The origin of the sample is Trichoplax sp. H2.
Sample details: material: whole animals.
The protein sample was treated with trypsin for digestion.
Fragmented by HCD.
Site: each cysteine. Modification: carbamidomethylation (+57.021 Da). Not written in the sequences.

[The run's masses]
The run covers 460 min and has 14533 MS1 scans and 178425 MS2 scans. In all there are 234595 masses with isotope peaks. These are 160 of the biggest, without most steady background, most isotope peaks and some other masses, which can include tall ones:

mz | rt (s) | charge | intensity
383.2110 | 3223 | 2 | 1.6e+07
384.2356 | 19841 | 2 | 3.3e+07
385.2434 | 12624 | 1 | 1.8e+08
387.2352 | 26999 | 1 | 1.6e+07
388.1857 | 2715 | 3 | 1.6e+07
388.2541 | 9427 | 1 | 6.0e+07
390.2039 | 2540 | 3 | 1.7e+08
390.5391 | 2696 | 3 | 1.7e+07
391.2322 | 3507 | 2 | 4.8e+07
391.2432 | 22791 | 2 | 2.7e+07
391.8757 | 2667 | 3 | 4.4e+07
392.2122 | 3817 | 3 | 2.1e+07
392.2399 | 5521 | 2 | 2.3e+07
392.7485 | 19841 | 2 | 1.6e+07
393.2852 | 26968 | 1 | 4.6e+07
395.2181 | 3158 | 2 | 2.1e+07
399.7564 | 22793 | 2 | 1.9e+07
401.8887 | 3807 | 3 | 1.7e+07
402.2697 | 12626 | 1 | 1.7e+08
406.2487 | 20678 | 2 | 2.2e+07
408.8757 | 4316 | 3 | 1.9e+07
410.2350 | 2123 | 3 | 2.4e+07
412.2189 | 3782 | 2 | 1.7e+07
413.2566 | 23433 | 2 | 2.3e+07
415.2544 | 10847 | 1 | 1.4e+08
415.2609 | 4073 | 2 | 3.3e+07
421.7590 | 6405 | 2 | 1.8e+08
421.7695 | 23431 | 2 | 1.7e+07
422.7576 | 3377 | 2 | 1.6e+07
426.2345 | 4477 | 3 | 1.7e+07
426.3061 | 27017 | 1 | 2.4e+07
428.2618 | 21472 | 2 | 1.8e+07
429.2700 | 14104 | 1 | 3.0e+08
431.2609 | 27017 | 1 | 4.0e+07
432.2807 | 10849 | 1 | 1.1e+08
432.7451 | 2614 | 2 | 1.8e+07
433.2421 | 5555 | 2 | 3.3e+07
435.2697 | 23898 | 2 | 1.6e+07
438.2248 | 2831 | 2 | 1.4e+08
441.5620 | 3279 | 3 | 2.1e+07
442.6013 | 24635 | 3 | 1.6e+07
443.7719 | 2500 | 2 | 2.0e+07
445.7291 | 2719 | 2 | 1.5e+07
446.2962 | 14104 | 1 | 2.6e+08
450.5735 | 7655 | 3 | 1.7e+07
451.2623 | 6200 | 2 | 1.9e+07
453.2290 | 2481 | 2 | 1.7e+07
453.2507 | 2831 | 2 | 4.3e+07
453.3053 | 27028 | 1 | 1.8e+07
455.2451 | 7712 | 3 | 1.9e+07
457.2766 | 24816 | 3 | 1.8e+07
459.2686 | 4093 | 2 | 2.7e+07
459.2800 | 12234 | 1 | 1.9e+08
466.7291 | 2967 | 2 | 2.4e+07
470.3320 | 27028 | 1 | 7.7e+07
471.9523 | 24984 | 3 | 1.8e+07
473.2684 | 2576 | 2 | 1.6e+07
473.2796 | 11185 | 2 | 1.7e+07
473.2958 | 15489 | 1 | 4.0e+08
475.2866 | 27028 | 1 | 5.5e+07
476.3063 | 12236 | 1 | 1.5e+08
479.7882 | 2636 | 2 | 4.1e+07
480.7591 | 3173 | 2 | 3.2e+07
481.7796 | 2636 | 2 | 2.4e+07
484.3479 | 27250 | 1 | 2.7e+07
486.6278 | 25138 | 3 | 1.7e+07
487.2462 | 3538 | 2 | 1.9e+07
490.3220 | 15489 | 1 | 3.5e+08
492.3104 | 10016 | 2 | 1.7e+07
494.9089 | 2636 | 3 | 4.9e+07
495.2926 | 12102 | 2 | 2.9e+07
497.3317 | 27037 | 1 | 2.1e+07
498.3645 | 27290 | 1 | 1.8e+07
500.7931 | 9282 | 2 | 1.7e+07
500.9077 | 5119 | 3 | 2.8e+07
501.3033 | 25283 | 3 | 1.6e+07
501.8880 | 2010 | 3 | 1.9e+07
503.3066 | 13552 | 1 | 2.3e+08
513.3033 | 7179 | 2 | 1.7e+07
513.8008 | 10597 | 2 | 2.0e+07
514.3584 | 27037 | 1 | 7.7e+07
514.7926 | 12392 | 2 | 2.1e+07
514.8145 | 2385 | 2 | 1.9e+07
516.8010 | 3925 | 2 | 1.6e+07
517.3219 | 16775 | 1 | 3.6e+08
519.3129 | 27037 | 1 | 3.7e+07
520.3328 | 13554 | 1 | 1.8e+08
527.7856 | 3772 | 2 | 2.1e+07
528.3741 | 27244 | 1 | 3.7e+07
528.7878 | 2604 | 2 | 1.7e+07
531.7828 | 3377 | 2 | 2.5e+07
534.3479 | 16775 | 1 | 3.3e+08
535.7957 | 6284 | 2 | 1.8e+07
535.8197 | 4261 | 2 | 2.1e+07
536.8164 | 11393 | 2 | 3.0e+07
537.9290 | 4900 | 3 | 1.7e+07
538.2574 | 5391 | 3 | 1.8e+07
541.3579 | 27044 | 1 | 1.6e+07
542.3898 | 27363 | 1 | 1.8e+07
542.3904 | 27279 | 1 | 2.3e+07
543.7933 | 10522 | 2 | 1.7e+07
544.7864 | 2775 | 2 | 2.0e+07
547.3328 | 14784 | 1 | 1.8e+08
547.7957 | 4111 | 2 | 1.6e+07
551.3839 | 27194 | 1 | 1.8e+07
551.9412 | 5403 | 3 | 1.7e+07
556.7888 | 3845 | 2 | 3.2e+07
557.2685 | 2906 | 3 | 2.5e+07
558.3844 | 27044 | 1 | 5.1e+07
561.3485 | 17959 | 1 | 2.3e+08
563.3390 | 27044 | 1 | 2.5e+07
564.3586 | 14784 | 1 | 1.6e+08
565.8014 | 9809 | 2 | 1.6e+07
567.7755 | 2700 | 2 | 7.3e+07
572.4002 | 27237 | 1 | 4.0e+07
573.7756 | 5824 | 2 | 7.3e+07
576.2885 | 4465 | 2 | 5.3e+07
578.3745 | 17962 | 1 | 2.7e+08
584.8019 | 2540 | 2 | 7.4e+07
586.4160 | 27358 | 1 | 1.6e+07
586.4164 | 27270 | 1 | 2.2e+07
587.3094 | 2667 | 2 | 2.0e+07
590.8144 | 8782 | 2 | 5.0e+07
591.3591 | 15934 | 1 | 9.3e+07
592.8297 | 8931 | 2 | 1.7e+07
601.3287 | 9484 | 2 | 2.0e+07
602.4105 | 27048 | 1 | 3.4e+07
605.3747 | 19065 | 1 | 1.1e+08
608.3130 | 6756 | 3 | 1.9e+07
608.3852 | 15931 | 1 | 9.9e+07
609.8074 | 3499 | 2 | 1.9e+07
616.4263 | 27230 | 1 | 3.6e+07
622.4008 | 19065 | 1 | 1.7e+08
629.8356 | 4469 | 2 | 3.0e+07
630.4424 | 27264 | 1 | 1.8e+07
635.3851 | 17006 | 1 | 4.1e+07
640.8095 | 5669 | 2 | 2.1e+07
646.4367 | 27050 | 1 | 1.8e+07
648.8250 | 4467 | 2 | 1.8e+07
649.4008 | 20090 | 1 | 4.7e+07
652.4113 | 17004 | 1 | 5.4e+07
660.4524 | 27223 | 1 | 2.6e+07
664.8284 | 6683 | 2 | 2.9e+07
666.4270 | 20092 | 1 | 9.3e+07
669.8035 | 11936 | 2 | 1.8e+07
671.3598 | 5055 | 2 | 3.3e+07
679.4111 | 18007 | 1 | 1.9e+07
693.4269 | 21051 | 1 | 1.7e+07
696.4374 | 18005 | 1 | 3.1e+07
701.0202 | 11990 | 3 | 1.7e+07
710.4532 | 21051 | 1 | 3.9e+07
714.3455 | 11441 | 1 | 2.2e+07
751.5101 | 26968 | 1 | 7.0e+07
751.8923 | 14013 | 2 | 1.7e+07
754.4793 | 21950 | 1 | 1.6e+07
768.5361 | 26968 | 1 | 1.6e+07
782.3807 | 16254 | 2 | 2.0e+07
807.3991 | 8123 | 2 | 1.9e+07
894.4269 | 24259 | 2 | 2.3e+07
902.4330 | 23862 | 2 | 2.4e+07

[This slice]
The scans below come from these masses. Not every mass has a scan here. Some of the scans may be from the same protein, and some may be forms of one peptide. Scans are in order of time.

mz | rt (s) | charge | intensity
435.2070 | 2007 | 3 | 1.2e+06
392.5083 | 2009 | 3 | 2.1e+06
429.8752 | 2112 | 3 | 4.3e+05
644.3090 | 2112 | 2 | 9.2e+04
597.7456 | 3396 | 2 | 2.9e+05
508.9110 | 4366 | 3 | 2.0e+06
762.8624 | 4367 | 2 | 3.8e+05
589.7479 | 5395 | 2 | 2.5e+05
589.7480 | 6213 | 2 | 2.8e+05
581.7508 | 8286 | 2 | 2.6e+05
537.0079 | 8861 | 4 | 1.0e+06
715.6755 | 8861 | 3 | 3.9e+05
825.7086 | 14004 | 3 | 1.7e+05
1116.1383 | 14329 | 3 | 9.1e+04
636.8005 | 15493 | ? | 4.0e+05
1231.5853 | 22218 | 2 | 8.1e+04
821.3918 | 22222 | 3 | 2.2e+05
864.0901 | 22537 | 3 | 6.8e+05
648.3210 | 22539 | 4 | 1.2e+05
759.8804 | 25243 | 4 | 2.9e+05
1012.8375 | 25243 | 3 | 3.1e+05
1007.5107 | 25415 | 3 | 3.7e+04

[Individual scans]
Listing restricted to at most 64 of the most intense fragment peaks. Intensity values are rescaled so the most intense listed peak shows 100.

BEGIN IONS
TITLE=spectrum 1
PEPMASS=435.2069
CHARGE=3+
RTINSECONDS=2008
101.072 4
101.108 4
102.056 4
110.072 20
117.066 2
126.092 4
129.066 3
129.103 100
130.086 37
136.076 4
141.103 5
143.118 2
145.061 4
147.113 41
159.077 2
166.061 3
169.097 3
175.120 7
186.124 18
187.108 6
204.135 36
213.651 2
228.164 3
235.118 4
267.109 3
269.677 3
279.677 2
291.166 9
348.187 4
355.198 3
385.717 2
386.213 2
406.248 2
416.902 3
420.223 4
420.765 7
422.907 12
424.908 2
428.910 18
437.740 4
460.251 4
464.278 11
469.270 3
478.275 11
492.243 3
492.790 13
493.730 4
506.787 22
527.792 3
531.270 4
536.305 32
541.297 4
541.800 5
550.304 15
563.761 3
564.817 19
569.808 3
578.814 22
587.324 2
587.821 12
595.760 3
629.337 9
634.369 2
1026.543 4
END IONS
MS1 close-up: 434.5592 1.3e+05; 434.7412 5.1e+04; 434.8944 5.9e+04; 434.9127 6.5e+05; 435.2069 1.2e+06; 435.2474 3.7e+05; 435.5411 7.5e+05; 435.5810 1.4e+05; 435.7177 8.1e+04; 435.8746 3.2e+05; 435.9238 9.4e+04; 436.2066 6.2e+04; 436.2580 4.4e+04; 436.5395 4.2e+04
Top hit: LGM[Oxidation]HEDSTNRK (prob. 90%)
Source protein: Hsp90 (TRIADDRAFT_57068, B3S0J1, Trichoplax adhaerens)
Marked peaks: [(129.103, "y1-H2O"), (147.113, "y1"), (130.086, "y1-NH3"), (110.072, "immonium H"), (102.056, "immonium E"), (493.730, "y8^2"), (101.108, "immonium K"), (595.760, "y10^2"), (587.324, "y5-H2O"), (143.118, "a2")]

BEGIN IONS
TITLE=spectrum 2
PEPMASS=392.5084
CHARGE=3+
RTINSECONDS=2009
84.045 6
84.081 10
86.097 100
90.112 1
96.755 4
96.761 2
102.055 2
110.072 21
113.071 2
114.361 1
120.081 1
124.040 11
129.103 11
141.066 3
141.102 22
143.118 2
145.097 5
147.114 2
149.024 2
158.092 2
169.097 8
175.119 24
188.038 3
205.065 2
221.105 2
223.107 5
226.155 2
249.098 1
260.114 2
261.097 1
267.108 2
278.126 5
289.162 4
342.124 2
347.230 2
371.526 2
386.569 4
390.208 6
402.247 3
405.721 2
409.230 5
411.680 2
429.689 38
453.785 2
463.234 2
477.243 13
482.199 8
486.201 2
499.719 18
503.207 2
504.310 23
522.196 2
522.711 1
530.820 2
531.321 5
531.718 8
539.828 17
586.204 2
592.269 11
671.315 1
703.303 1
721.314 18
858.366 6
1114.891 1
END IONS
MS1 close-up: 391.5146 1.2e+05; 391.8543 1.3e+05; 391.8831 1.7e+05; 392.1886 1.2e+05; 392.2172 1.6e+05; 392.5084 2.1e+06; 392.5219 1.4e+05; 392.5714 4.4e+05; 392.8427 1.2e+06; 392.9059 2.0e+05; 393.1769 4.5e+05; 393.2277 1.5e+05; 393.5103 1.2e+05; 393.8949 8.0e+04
Top hit: LGM[Oxidation]HEDSTNR (prob. 99%)
Source protein: Hsp90 (TRIADDRAFT_57068, B3S0J1, Trichoplax adhaerens)
Marked peaks: [(86.097, "immonium L/I"), (429.689, "y7^2"), (175.119, "y1"), (110.072, "immonium H"), (499.719, "y9-CH4SO^2"), (721.314, "y6"), (477.243, "y4"), (592.269, "y5"), (531.718, "y9^2"), (858.366, "y7"), (390.208, "y3"), (84.045, "immonium E-H2O"), (289.162, "y2"), (267.108, "int. HE"), (205.065, "int. GM[Oxidation]"), (158.092, "y1-NH3"), (143.118, "a2"), (102.055, "immonium E"), (342.124, "int. GM[Oxidation]H"), (503.207, "y8^2"), (249.098, "int. HE-H2O"), (703.303, "y6-H2O"), (522.711, "y9-H2O^2")]

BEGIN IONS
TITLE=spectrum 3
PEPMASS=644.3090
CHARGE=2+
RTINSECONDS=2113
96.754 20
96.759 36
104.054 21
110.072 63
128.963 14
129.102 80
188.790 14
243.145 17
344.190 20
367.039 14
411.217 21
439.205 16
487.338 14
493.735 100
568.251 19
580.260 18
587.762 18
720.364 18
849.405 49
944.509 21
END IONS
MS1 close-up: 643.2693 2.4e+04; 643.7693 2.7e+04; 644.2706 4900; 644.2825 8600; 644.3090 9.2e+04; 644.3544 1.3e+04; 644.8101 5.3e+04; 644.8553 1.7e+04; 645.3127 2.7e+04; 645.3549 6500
Top hit: LGMHEDSTNRK (prob. 90%)
Source protein: Hsp90 (TRIADDRAFT_57068, B3S0J1, Trichoplax adhaerens)
Marked peaks: [(493.735, "y8^2"), (129.102, "y1-H2O"), (110.072, "immonium H"), (849.405, "y7"), (411.217, "a4"), (104.054, "immonium M"), (568.251, "b5"), (720.364, "y6"), (587.762, "y10^2"), (439.205, "b4")]

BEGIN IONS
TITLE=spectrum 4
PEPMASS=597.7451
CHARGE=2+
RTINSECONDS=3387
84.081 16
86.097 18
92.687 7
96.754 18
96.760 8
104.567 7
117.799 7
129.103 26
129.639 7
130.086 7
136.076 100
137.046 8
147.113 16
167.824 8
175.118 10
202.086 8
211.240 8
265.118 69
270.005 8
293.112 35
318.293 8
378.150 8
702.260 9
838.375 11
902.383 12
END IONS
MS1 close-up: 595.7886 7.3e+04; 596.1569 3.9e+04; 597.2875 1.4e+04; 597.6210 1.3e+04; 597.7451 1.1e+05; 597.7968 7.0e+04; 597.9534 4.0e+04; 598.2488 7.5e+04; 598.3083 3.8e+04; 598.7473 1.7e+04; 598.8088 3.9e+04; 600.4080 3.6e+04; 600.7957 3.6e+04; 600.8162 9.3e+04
Top hit: YESLCTM[Oxidation]M[Oxidation]K (prob. 90%)
Source protein: Hsp90 (TRIADDRAFT_57068, B3S0J1, Trichoplax adhaerens)
Marked peaks: [(136.076, "immonium Y"), (265.118, "a2"), (293.112, "b2"), (129.103, "y1-H2O"), (86.097, "immonium L/I"), (84.081, "immonium K-NH3"), (147.113, "y1"), (902.383, "y7"), (838.375, "y7-CH4SO"), (702.260, "y5"), (130.086, "y1-NH3")]

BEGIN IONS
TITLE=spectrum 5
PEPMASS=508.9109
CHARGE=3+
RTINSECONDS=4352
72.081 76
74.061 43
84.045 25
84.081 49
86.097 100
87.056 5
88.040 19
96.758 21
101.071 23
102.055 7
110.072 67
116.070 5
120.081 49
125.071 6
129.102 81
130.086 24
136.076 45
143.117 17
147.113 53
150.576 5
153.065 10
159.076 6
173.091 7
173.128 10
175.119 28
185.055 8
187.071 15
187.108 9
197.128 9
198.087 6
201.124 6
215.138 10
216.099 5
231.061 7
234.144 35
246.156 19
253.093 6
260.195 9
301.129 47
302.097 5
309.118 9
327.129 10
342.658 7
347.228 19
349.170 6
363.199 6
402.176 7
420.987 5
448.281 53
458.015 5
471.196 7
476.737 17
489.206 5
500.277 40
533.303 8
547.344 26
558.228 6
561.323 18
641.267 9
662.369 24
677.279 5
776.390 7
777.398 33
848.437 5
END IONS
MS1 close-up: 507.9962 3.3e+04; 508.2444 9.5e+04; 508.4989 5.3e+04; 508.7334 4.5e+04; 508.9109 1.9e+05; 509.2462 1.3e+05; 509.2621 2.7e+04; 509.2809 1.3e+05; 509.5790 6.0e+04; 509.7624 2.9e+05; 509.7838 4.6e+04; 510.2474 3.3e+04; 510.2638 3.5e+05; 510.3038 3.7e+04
Top hit: YHTSSTADDVTSLK (prob. 99%)
Source protein: Hsp90 (TRIADDRAFT_57068, B3S0J1, Trichoplax adhaerens)
Marked peaks: [(86.097, "immonium L/I"), (129.102, "y1-H2O"), (72.081, "immonium V"), (110.072, "immonium H"), (147.113, "y1"), (448.281, "y4"), (84.081, "immonium K-NH3"), (301.129, "b2"), (136.076, "immonium Y"), (74.061, "y1^2"), (777.398, "y7"), (547.344, "y5"), (130.086, "y1-NH3"), (662.369, "y6"), (88.040, "immonium D"), (347.228, "y3"), (187.071, "int. AD"), (173.128, "int. VT-CO"), (260.195, "y2"), (231.061, "int. DD"), (173.091, "int. TA"), (402.176, "b3"), (471.196, "b4-H2O"), (159.076, "int. AD-CO"), (201.124, "int. VT"), (558.228, "b5-H2O"), (848.437, "y8"), (489.206, "b4"), (677.279, "b6"), (302.097, "int. ADD")]

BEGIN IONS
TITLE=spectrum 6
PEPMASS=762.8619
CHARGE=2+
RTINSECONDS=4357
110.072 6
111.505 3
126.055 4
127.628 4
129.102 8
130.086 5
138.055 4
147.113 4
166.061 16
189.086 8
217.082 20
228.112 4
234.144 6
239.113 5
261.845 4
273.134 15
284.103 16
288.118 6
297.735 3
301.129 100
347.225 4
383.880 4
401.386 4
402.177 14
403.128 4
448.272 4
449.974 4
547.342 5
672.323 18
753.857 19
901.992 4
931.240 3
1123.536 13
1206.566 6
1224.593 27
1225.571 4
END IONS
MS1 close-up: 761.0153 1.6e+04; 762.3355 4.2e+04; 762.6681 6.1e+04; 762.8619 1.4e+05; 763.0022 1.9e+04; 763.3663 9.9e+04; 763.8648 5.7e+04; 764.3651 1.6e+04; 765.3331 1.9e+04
Same neutral mass as scan 5, at another charge and at about the same time. Recurring here: scan 5's b2, b3, y1, y3, y4 and y5.
Top hit: YHTSSTADDVTSLK (prob. 90%)
Source protein: Hsp90 (TRIADDRAFT_57068, B3S0J1, Trichoplax adhaerens)
Marked peaks: [(301.129, "b2"), (1224.593, "y12"), (753.857, "p-H2O^2"), (672.323, "y13-H2O^2"), (273.134, "a2"), (402.177, "b3"), (1123.536, "y11"), (129.102, "y1-H2O"), (189.086, "int. TS"), (110.072, "immonium H"), (288.118, "int. TAD"), (1206.566, "y12-H2O"), (547.342, "y5"), (239.113, "int. HT"), (130.086, "y1-NH3"), (347.225, "y3"), (448.272, "y4"), (147.113, "y1")]

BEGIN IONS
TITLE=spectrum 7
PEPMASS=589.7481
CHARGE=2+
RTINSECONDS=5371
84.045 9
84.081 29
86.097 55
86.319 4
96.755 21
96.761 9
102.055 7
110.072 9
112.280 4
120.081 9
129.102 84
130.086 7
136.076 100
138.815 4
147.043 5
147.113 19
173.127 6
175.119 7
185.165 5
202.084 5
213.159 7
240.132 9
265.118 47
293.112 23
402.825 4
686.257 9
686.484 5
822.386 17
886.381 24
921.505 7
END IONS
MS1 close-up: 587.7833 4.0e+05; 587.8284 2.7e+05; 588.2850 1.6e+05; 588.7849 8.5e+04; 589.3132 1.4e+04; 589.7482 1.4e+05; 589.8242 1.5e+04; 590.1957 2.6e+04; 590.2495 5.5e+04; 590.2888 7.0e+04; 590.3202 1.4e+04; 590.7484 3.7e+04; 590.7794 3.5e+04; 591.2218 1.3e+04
Top hit: YESLCTMM[Oxidation]K (prob. 45%); else YESLCTM[Oxidation]MK (prob. 45%)
Localization is not certain.
Source protein: Hsp90 (TRIADDRAFT_57068, B3S0J1, Trichoplax adhaerens)
Marked peaks under the best match: [(136.076, "immonium Y"), (129.102, "y1-H2O"), (86.097, "immonium L/I"), (265.118, "a2"), (84.081, "immonium K-NH3"), (886.381, "y7"), (293.112, "b2"), (147.113, "y1"), (822.386, "y7-CH4SO"), (686.257, "y5"), (84.045, "immonium E-H2O"), (130.086, "y1-NH3"), (102.055, "immonium E")]

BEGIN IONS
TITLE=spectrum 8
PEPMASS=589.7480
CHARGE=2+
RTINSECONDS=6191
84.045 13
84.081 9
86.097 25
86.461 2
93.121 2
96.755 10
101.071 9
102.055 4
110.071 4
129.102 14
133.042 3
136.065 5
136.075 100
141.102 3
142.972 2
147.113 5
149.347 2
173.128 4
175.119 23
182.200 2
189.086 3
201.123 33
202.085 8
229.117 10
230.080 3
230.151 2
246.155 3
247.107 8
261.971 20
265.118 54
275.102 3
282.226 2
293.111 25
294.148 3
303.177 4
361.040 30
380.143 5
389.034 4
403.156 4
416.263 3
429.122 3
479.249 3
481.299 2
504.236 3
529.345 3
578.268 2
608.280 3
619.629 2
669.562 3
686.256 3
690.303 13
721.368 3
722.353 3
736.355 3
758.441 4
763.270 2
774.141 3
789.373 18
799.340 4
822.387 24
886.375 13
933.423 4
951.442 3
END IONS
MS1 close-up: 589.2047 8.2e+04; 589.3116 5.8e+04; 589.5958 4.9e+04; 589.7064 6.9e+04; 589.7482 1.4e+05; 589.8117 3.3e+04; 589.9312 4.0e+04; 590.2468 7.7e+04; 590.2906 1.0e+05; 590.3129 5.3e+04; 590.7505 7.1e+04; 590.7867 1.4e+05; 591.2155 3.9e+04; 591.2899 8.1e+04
Compared with scan 4, this peptide measures about 15.99 Da lighter. The peaks in common include scan 4's b2 and y1. Shifted by that mass: scan 4's y5 to 686.256, y7 to 886.375.
Top hit: YESLCTMM[Oxidation]K (prob. 90%); else YESLCTM[Oxidation]MK (prob. 10%)
Localization is not certain.
Source protein: Hsp90 (TRIADDRAFT_57068, B3S0J1, Trichoplax adhaerens)
Marked peaks under the best match: [(136.075, "immonium Y"), (265.118, "a2"), (201.123, "int. SL"), (86.097, "immonium L/I"), (293.111, "b2"), (129.102, "y1-H2O"), (84.045, "immonium E-H2O"), (886.375, "y7"), (84.081, "immonium K-NH3"), (147.113, "y1"), (380.143, "b3"), (799.340, "y6"), (173.128, "int. SL-CO"), (102.055, "immonium E"), (294.148, "y2"), (275.102, "b2-H2O"), (686.256, "y5"), (133.042, "immonium C(cam)")]

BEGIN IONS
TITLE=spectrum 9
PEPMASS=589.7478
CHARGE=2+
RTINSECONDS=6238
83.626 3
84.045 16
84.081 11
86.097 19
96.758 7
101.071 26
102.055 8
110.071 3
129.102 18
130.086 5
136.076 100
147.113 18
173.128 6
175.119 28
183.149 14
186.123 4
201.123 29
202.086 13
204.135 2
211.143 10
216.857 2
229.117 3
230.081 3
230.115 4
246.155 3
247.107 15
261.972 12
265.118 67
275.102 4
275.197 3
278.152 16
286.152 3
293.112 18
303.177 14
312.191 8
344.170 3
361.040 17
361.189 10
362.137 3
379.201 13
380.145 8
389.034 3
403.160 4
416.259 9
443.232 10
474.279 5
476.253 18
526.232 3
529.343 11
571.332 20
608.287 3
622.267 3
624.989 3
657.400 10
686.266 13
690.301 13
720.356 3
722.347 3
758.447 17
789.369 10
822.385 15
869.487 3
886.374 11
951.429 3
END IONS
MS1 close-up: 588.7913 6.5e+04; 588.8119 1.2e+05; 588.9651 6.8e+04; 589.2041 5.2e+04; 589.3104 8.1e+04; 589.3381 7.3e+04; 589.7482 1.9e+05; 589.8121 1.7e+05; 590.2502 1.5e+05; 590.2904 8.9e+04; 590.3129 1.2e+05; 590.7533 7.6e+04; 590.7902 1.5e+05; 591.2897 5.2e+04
Same precursor as scan 8. A modification may sit on another residue here, which would move the fragments between the two sites. Shared peaks include scan 8's b2, b3, y1, y5 and y7.
Top hit: YESLCTM[Oxidation]MK (prob. 95%)
Source protein: Hsp90 (TRIADDRAFT_57068, B3S0J1, Trichoplax adhaerens)
Marked peaks: [(136.076, "immonium Y"), (265.118, "a2"), (86.097, "immonium L/I"), (293.112, "b2"), (129.102, "y1-H2O"), (147.113, "y1"), (278.152, "y2"), (84.045, "immonium E-H2O"), (822.385, "y7-CH4SO"), (686.266, "y5"), (886.374, "y7"), (84.081, "immonium K-NH3"), (361.189, "y3-CH4SO"), (102.055, "immonium E"), (380.145, "b3"), (130.086, "y1-NH3"), (275.102, "b2-H2O"), (526.232, "y4"), (951.429, "y8-CH4SO"), (622.267, "y5-CH4SO"), (362.137, "b3-H2O")]
Probably mixed in: EYQTQLIQR/2 at m/z 589.81, with y1 175.119, y2 303.177, y3 416.259, y4 529.343, y5 657.400, y6 758.447

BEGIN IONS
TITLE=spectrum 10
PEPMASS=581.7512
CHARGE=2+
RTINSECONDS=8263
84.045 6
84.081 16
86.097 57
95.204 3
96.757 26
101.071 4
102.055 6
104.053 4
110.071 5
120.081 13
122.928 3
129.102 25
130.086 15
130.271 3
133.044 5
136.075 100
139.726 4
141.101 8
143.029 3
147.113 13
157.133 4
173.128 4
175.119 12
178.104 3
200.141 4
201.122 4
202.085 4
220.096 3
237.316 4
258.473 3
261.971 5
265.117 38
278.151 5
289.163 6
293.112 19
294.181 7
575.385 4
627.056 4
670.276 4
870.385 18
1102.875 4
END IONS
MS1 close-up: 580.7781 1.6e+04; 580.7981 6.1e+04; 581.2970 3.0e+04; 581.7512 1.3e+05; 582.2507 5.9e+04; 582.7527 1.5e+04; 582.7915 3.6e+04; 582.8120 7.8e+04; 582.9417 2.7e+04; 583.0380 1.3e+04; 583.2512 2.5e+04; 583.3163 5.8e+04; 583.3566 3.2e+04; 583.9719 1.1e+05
Relative to scan 9, the neutral mass is about 15.99 Da lighter. Recurring here: scan 9's b2, y1 and y2. Shifted by that mass: scan 9's y5 to 670.276, y7 to 870.385.
Top hit: YESLCTMMK (prob. 98%)
Source protein: Hsp90 (TRIADDRAFT_57068, B3S0J1, Trichoplax adhaerens)
Marked peaks: [(136.075, "immonium Y"), (86.097, "immonium L/I"), (265.117, "a2"), (129.102, "y1-H2O"), (293.112, "b2"), (870.385, "y7"), (84.081, "immonium K-NH3"), (130.086, "y1-NH3"), (147.113, "y1"), (102.055, "immonium E"), (84.045, "immonium E-H2O"), (133.044, "immonium C(cam)"), (278.151, "y2"), (670.276, "y5"), (201.122, "int. SL"), (104.053, "immonium M"), (173.128, "int. SL-CO")]

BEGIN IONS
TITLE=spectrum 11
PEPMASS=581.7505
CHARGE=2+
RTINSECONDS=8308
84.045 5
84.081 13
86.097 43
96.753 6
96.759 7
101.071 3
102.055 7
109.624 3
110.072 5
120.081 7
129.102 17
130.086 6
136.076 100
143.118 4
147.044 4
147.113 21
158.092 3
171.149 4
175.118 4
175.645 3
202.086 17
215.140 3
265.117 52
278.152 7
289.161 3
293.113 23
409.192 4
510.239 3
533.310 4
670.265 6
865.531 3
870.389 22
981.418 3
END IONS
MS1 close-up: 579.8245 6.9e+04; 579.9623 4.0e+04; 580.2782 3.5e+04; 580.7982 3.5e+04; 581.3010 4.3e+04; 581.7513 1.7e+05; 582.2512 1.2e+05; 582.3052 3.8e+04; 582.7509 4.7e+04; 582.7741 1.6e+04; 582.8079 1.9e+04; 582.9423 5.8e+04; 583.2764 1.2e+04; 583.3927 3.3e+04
Same precursor as scan 10. Recurring here: that scan's b2, y1, y2, y5 and y7.
Top hit: YESLCTMMK (prob. 99%)
Source protein: Hsp90 (TRIADDRAFT_57068, B3S0J1, Trichoplax adhaerens)
Marked peaks: [(136.076, "immonium Y"), (265.117, "a2"), (86.097, "immonium L/I"), (293.113, "b2"), (870.389, "y7"), (147.113, "y1"), (129.102, "y1-H2O"), (84.081, "immonium K-NH3"), (102.055, "immonium E"), (278.152, "y2"), (670.265, "y5"), (130.086, "y1-NH3"), (84.045, "immonium E-H2O"), (409.192, "y3"), (510.239, "y4"), (981.418, "y8-H2O")]

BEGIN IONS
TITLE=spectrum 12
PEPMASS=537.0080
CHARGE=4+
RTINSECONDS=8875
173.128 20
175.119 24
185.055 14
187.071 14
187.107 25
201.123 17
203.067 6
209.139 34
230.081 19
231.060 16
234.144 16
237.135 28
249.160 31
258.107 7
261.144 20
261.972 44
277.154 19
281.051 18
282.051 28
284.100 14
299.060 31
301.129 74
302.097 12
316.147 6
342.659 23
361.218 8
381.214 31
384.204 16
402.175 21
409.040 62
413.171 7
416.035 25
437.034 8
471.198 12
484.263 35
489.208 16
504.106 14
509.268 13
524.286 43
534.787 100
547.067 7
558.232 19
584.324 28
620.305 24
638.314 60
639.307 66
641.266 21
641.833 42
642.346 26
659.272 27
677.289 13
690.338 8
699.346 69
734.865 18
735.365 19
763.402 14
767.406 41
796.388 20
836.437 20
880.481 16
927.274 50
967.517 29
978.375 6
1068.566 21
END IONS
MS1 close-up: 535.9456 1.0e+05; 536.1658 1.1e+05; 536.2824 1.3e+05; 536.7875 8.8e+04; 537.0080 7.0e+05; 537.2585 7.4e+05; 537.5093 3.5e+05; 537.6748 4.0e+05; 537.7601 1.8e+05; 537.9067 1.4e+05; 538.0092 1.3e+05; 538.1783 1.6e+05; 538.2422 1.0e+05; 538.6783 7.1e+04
Relative to scan 5, this peptide measures about 620.29 Da heavier. Shared peaks include that scan's b2, b3, b4 and b6. Moved by the same mass, divided by the ion's charge: that scan's y1 to 767.406 (y6 here), y1^2 to 384.204 (y6^2 here), y2 to 880.481 (y7 here), y3 to 967.517 (y8 here), y4 to 1068.566 (y9 here).
Top hit: YHTSSTADDVTSLKDYVSR (prob. 99%)
Source protein: Hsp90 (TRIADDRAFT_57068, B3S0J1, Trichoplax adhaerens)
Marked peaks: [(534.787, "y9^2"), (301.129, "b2"), (699.346, "y12^2"), (639.307, "y5"), (524.286, "y4"), (641.833, "y11^2"), (767.406, "y6"), (484.263, "y8^2"), (967.517, "y8"), (584.324, "y10^2"), (659.272, "b6-H2O"), (187.107, "int. VS"), (175.119, "y1"), (1068.566, "y9"), (402.175, "b3"), (173.128, "int. VT-CO"), (558.232, "b5-H2O"), (735.365, "y13^2 iso1"), (734.865, "y13^2"), (201.123, "int. VT"), (489.208, "b4"), (880.481, "y7"), (384.204, "y6^2"), (231.060, "int. DD"), (187.071, "int. AD"), (677.289, "b6"), (471.198, "b4-H2O"), (302.097, "int. ADD"), (690.338, "y12-H2O^2"), (361.218, "y3"), (978.375, "b9"), (203.067, "int. DD-CO"), (316.147, "int. DVT")]

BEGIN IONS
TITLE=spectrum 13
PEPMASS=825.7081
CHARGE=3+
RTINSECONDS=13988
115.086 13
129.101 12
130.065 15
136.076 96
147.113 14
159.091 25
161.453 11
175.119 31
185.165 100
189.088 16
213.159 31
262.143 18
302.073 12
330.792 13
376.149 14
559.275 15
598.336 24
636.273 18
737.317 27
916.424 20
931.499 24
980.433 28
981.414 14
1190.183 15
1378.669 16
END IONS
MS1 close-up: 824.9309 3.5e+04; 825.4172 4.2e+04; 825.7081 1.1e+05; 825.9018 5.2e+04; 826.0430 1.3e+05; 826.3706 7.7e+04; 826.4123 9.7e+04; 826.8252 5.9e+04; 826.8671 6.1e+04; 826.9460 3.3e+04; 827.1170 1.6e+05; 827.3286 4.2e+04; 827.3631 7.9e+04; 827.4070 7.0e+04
Top hit: LVSSPCCIVTSQYGWTANM[Oxidation]ER (prob. 90%)
Source protein: Hsp90 (TRIADDRAFT_57068, B3S0J1, Trichoplax adhaerens)
Marked peaks: [(185.165, "a2"), (136.076, "immonium Y"), (175.119, "y1"), (213.159, "b2"), (980.433, "y8"), (737.317, "y6"), (159.091, "immonium W"), (916.424, "y15^2"), (636.273, "y5"), (189.088, "int. TS")]

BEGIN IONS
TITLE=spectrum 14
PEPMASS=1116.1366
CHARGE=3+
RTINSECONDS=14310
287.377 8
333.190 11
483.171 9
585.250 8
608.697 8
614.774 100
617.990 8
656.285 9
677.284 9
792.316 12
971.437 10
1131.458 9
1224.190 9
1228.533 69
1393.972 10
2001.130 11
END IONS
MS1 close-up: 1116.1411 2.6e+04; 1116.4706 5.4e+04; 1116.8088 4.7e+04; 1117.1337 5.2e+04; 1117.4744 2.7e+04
Top hit: LGLGVDDDDAPAESAEASEEM[Oxidation]PPLEDNDDASR (prob. 60%); else another sequence or form (prob. 40%)
Source protein: Hsp90 (TRIADDRAFT_57068, B3S0J1, Trichoplax adhaerens), if the peptide is right
Marked peaks: [(614.774, "y11^2"), (1228.533, "y11"), (792.316, "y7"), (333.190, "y3"), (971.437, "b10"), (1131.458, "y21-NH3^2"), (677.284, "y6"), (585.250, "int. PAESAE")]

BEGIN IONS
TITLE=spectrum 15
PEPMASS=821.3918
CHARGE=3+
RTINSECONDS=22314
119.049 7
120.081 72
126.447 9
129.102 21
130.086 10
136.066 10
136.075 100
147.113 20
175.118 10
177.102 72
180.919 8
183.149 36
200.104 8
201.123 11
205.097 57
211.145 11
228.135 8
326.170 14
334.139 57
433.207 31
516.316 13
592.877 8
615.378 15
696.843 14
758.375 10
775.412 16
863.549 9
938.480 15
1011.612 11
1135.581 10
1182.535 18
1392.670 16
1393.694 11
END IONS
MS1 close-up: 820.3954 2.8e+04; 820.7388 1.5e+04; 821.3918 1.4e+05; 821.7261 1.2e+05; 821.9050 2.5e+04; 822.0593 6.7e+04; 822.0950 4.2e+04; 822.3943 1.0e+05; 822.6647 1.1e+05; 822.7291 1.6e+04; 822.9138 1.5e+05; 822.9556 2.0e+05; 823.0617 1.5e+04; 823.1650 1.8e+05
Top hit: GFEVIYMTEPIDEYCVQQLK (prob. 99%)
Source protein: Hsp90 (TRIADDRAFT_57068, B3S0J1, Trichoplax adhaerens)
Marked peaks: [(136.075, "immonium Y"), (120.081, "immonium F"), (177.102, "a2"), (334.139, "b3"), (205.097, "b2"), (183.149, "int. PI-CO"), (433.207, "b4"), (129.102, "y1-H2O"), (147.113, "y1"), (1182.535, "y9"), (1392.670, "y11"), (775.412, "y6"), (938.480, "y7"), (615.378, "y5"), (696.843, "y11^2"), (326.170, "int. PID"), (516.316, "y4"), (211.145, "int. PI"), (758.375, "y6-NH3"), (130.086, "y1-NH3"), (228.135, "int. VQ")]

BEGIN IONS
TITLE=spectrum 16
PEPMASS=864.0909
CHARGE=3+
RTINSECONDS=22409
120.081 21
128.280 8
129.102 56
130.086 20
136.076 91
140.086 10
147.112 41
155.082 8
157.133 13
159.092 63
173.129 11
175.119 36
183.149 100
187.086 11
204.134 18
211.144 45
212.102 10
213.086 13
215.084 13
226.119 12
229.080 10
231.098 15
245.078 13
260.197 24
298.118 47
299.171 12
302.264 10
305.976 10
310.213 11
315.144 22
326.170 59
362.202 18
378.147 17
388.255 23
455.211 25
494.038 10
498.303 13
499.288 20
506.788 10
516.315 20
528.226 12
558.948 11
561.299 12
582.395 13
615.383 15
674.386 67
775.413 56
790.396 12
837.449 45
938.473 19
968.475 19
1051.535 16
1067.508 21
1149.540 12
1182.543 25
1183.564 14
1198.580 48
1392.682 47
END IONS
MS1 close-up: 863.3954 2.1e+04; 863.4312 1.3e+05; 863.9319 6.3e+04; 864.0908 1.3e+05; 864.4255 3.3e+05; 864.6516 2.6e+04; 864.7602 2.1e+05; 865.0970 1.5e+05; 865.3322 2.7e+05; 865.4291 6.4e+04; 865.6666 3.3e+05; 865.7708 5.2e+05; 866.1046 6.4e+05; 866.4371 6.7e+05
Compared with scan 15, this peptide measures about 128.10 Da heavier. Shared peaks include that scan's y1, y4, y5, y6, y7, y9 and y11. Moved by the same mass: that scan's b4 to 561.299 (b5 here).
Top hit: KGFEVIYMTEPIDEYCVQQLK (prob. 99%)
Source protein: Hsp90 (TRIADDRAFT_57068, B3S0J1, Trichoplax adhaerens)
Marked peaks: [(183.149, "int. PI-CO"), (136.076, "immonium Y"), (674.386, "b6"), (326.170, "int. PID"), (129.102, "y1-H2O"), (775.413, "y6"), (1198.580, "b10"), (1392.682, "y11"), (211.144, "int. PI"), (837.449, "b7"), (147.112, "y1"), (1182.543, "y9"), (455.211, "int. EPID"), (260.197, "y2"), (388.255, "y3"), (120.081, "immonium F"), (1067.508, "y8"), (130.086, "y1-NH3"), (516.315, "y4"), (499.288, "y4-NH3"), (938.473, "y7"), (1051.535, "b9-H2O"), (615.383, "y5"), (231.098, "int. TE"), (213.086, "int. TE-H2O"), (498.303, "y4-H2O"), (245.078, "int. DE"), (561.299, "b5")]

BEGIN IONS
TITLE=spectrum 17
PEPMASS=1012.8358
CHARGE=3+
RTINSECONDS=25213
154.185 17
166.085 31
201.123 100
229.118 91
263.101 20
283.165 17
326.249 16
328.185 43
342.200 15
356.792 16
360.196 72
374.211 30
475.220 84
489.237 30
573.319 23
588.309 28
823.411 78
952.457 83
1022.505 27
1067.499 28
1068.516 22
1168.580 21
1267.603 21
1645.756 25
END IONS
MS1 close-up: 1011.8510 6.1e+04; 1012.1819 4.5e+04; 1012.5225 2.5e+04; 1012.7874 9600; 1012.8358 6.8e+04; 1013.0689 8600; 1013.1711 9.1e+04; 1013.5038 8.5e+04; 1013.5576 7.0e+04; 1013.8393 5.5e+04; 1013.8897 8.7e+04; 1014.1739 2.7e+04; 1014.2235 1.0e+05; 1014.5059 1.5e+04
Top hit: DLVM[Oxidation]LLYETALLSSGFSLDEPQTHANR (prob. 90%)
Source protein: Hsp90 (TRIADDRAFT_57068, B3S0J1, Trichoplax adhaerens)
Marked peaks: [(201.123, "a2"), (229.118, "b2"), (475.220, "b4"), (952.457, "y8"), (823.411, "y7"), (360.196, "y3"), (328.185, "b3"), (374.211, "int. M[Oxidation]LL"), (588.309, "b5"), (1067.499, "y9"), (1022.505, "y19^2"), (1645.756, "y15"), (1168.580, "y21^2"), (1267.603, "y11")]

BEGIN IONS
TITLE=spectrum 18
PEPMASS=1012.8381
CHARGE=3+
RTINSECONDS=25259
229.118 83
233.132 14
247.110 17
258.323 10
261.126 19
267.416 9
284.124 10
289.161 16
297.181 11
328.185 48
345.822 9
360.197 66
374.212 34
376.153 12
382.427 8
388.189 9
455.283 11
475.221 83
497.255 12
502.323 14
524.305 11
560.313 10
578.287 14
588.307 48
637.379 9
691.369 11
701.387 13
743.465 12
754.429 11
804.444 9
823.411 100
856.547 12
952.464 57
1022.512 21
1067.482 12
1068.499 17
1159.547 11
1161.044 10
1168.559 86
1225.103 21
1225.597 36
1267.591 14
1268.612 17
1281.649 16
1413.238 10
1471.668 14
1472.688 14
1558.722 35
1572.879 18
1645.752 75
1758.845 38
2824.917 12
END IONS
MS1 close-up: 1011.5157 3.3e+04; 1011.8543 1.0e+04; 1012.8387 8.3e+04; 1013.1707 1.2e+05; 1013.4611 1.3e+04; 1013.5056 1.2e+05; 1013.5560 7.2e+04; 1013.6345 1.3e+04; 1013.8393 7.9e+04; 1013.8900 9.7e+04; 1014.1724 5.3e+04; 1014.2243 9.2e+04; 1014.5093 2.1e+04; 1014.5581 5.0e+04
Same precursor as scan 17. The peaks in common include that scan's y3, y7, y8, y9, y11, y15, y19^2 and y21^2.
Top hit: DLVM[Oxidation]LLYETALLSSGFSLDEPQTHANR (prob. 99%)
Source protein: Hsp90 (TRIADDRAFT_57068, B3S0J1, Trichoplax adhaerens)
Marked peaks: [(823.411, "y7"), (1168.559, "y21^2"), (229.118, "b2"), (475.221, "b4"), (1645.752, "y15"), (360.197, "y3"), (952.464, "y8"), (328.185, "b3"), (588.307, "b5"), (1758.845, "y16"), (1225.597, "y22^2 iso1"), (1558.722, "y14"), (374.212, "int. M[Oxidation]LL"), (1225.103, "y22^2"), (1022.512, "y19^2"), (261.126, "int. M[Oxidation]L"), (247.110, "int. VM[Oxidation]"), (1281.649, "y23^2"), (289.161, "y2"), (1267.591, "y11"), (233.132, "int. M[Oxidation]L-CO"), (1471.668, "y13"), (701.387, "b6"), (497.255, "y4"), (1067.482, "y9"), (524.305, "b5-CH4SO"), (1159.547, "y21-H2O^2"), (560.313, "a5")]
Probably mixed in: ILVELADLQDQEVGDGTTSVVIVAAELLK/3 at m/z 1013.56, with b4 455.283, y4 502.323, y7 743.465, b7 754.429, y8 856.547, y16 1572.879

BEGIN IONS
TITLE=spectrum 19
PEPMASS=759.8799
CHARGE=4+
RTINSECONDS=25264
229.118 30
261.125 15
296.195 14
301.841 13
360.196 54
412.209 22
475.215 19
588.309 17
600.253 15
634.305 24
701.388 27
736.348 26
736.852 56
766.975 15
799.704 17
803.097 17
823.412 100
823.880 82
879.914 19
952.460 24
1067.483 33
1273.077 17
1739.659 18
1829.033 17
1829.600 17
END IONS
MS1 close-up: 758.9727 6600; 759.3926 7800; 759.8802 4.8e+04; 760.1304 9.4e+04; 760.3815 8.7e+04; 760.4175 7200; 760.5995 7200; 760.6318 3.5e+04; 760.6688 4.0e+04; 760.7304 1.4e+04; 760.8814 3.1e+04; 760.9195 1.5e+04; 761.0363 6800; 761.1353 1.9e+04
The same neutral mass as scan 18, in a different charge state and at about the same time. Shared peaks include scan 18's b2, b4, b5, b6, y3, y7, y8 and y9.
Top hit: DLVM[Oxidation]LLYETALLSSGFSLDEPQTHANR (prob. 90%)
Source protein: Hsp90 (TRIADDRAFT_57068, B3S0J1, Trichoplax adhaerens)
Marked peaks: [(823.412, "y7"), (360.196, "y3"), (1067.483, "y9"), (229.118, "b2"), (701.388, "b6"), (736.348, "y13^2"), (952.460, "y8"), (634.305, "y11^2"), (412.209, "y7^2"), (879.914, "y16^2"), (475.215, "b4"), (588.309, "b5"), (261.125, "int. M[Oxidation]L")]

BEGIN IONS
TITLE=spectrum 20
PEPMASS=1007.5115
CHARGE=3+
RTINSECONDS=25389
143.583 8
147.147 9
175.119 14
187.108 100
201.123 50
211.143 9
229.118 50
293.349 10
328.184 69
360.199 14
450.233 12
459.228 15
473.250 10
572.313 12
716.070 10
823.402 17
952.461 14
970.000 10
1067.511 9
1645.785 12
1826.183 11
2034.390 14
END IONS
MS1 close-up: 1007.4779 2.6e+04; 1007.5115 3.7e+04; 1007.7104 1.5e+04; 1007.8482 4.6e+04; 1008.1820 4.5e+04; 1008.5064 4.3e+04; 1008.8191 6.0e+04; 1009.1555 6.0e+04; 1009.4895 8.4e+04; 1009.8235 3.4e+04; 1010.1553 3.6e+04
Compared with scan 17, the neutral mass is about 15.97 Da lighter. Recurring here: scan 17's b2, b3, y3 and y8.
Top hit: DLVMLLYETALLSSGFSLDEPQTHANR (prob. 90%)
Source protein: Hsp90 (TRIADDRAFT_57068, B3S0J1, Trichoplax adhaerens)
Marked peaks: [(328.184, "b3"), (229.118, "b2"), (201.123, "a2"), (459.228, "b4"), (360.199, "y3"), (175.119, "y1"), (952.461, "y8"), (572.313, "b5")]

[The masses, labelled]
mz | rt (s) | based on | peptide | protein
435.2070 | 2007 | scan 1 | LGM[Oxidation]HEDSTNRK | Hsp90 (B3S0J1)
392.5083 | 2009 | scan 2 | LGM[Oxidation]HEDSTNR | Hsp90 (B3S0J1)
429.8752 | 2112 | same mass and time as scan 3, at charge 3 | LGMHEDSTNRK | Hsp90 (B3S0J1)
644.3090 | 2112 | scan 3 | LGMHEDSTNRK | Hsp90 (B3S0J1)
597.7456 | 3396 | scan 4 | YESLCTM[Oxidation]M[Oxidation]K | Hsp90 (B3S0J1)
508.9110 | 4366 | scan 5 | YHTSSTADDVTSLK | Hsp90 (B3S0J1)
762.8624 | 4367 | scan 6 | YHTSSTADDVTSLK | Hsp90 (B3S0J1)
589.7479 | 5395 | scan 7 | YESLCTMM[Oxidation]K (site uncertain) | Hsp90 (B3S0J1)
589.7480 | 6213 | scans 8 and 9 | YESLCTM[Oxidation]MK | Hsp90 (B3S0J1)
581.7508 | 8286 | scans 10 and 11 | YESLCTMMK | Hsp90 (B3S0J1)
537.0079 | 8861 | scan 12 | YHTSSTADDVTSLKDYVSR | Hsp90 (B3S0J1)
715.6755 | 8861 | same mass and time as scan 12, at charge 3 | YHTSSTADDVTSLKDYVSR | Hsp90 (B3S0J1)
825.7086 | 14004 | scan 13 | LVSSPCCIVTSQYGWTANM[Oxidation]ER | Hsp90 (B3S0J1)
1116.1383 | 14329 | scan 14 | LGLGVDDDDAPAESAEASEEM[Oxidation]PPLEDNDDASR (uncertain) | Hsp90 (B3S0J1), if the peptide is right
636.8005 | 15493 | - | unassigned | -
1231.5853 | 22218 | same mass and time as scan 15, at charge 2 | GFEVIYMTEPIDEYCVQQLK | Hsp90 (B3S0J1)
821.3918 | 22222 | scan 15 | GFEVIYMTEPIDEYCVQQLK | Hsp90 (B3S0J1)
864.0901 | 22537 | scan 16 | KGFEVIYMTEPIDEYCVQQLK | Hsp90 (B3S0J1)
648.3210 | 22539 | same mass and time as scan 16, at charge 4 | KGFEVIYMTEPIDEYCVQQLK | Hsp90 (B3S0J1)
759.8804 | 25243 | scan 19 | DLVM[Oxidation]LLYETALLSSGFSLDEPQTHANR | Hsp90 (B3S0J1)
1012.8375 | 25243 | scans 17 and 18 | DLVM[Oxidation]LLYETALLSSGFSLDEPQTHANR | Hsp90 (B3S0J1)
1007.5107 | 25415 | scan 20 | DLVMLLYETALLSSGFSLDEPQTHANR | Hsp90 (B3S0J1)

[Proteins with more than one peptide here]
- Scans 1, 2, 3, 4, 5, 6, 7, 8, 9, 10, 11, 12, 13, 15, 16, 17, 18, 19 and 20: 9 peptides of Hsp90 (TRIADDRAFT_57068, B3S0J1, Trichoplax adhaerens). These scans cover residues 439-449, 457-475, 506-526, 560-568, 584-604 and 653-679 of its 722 residues. Scan 14 may belong here too.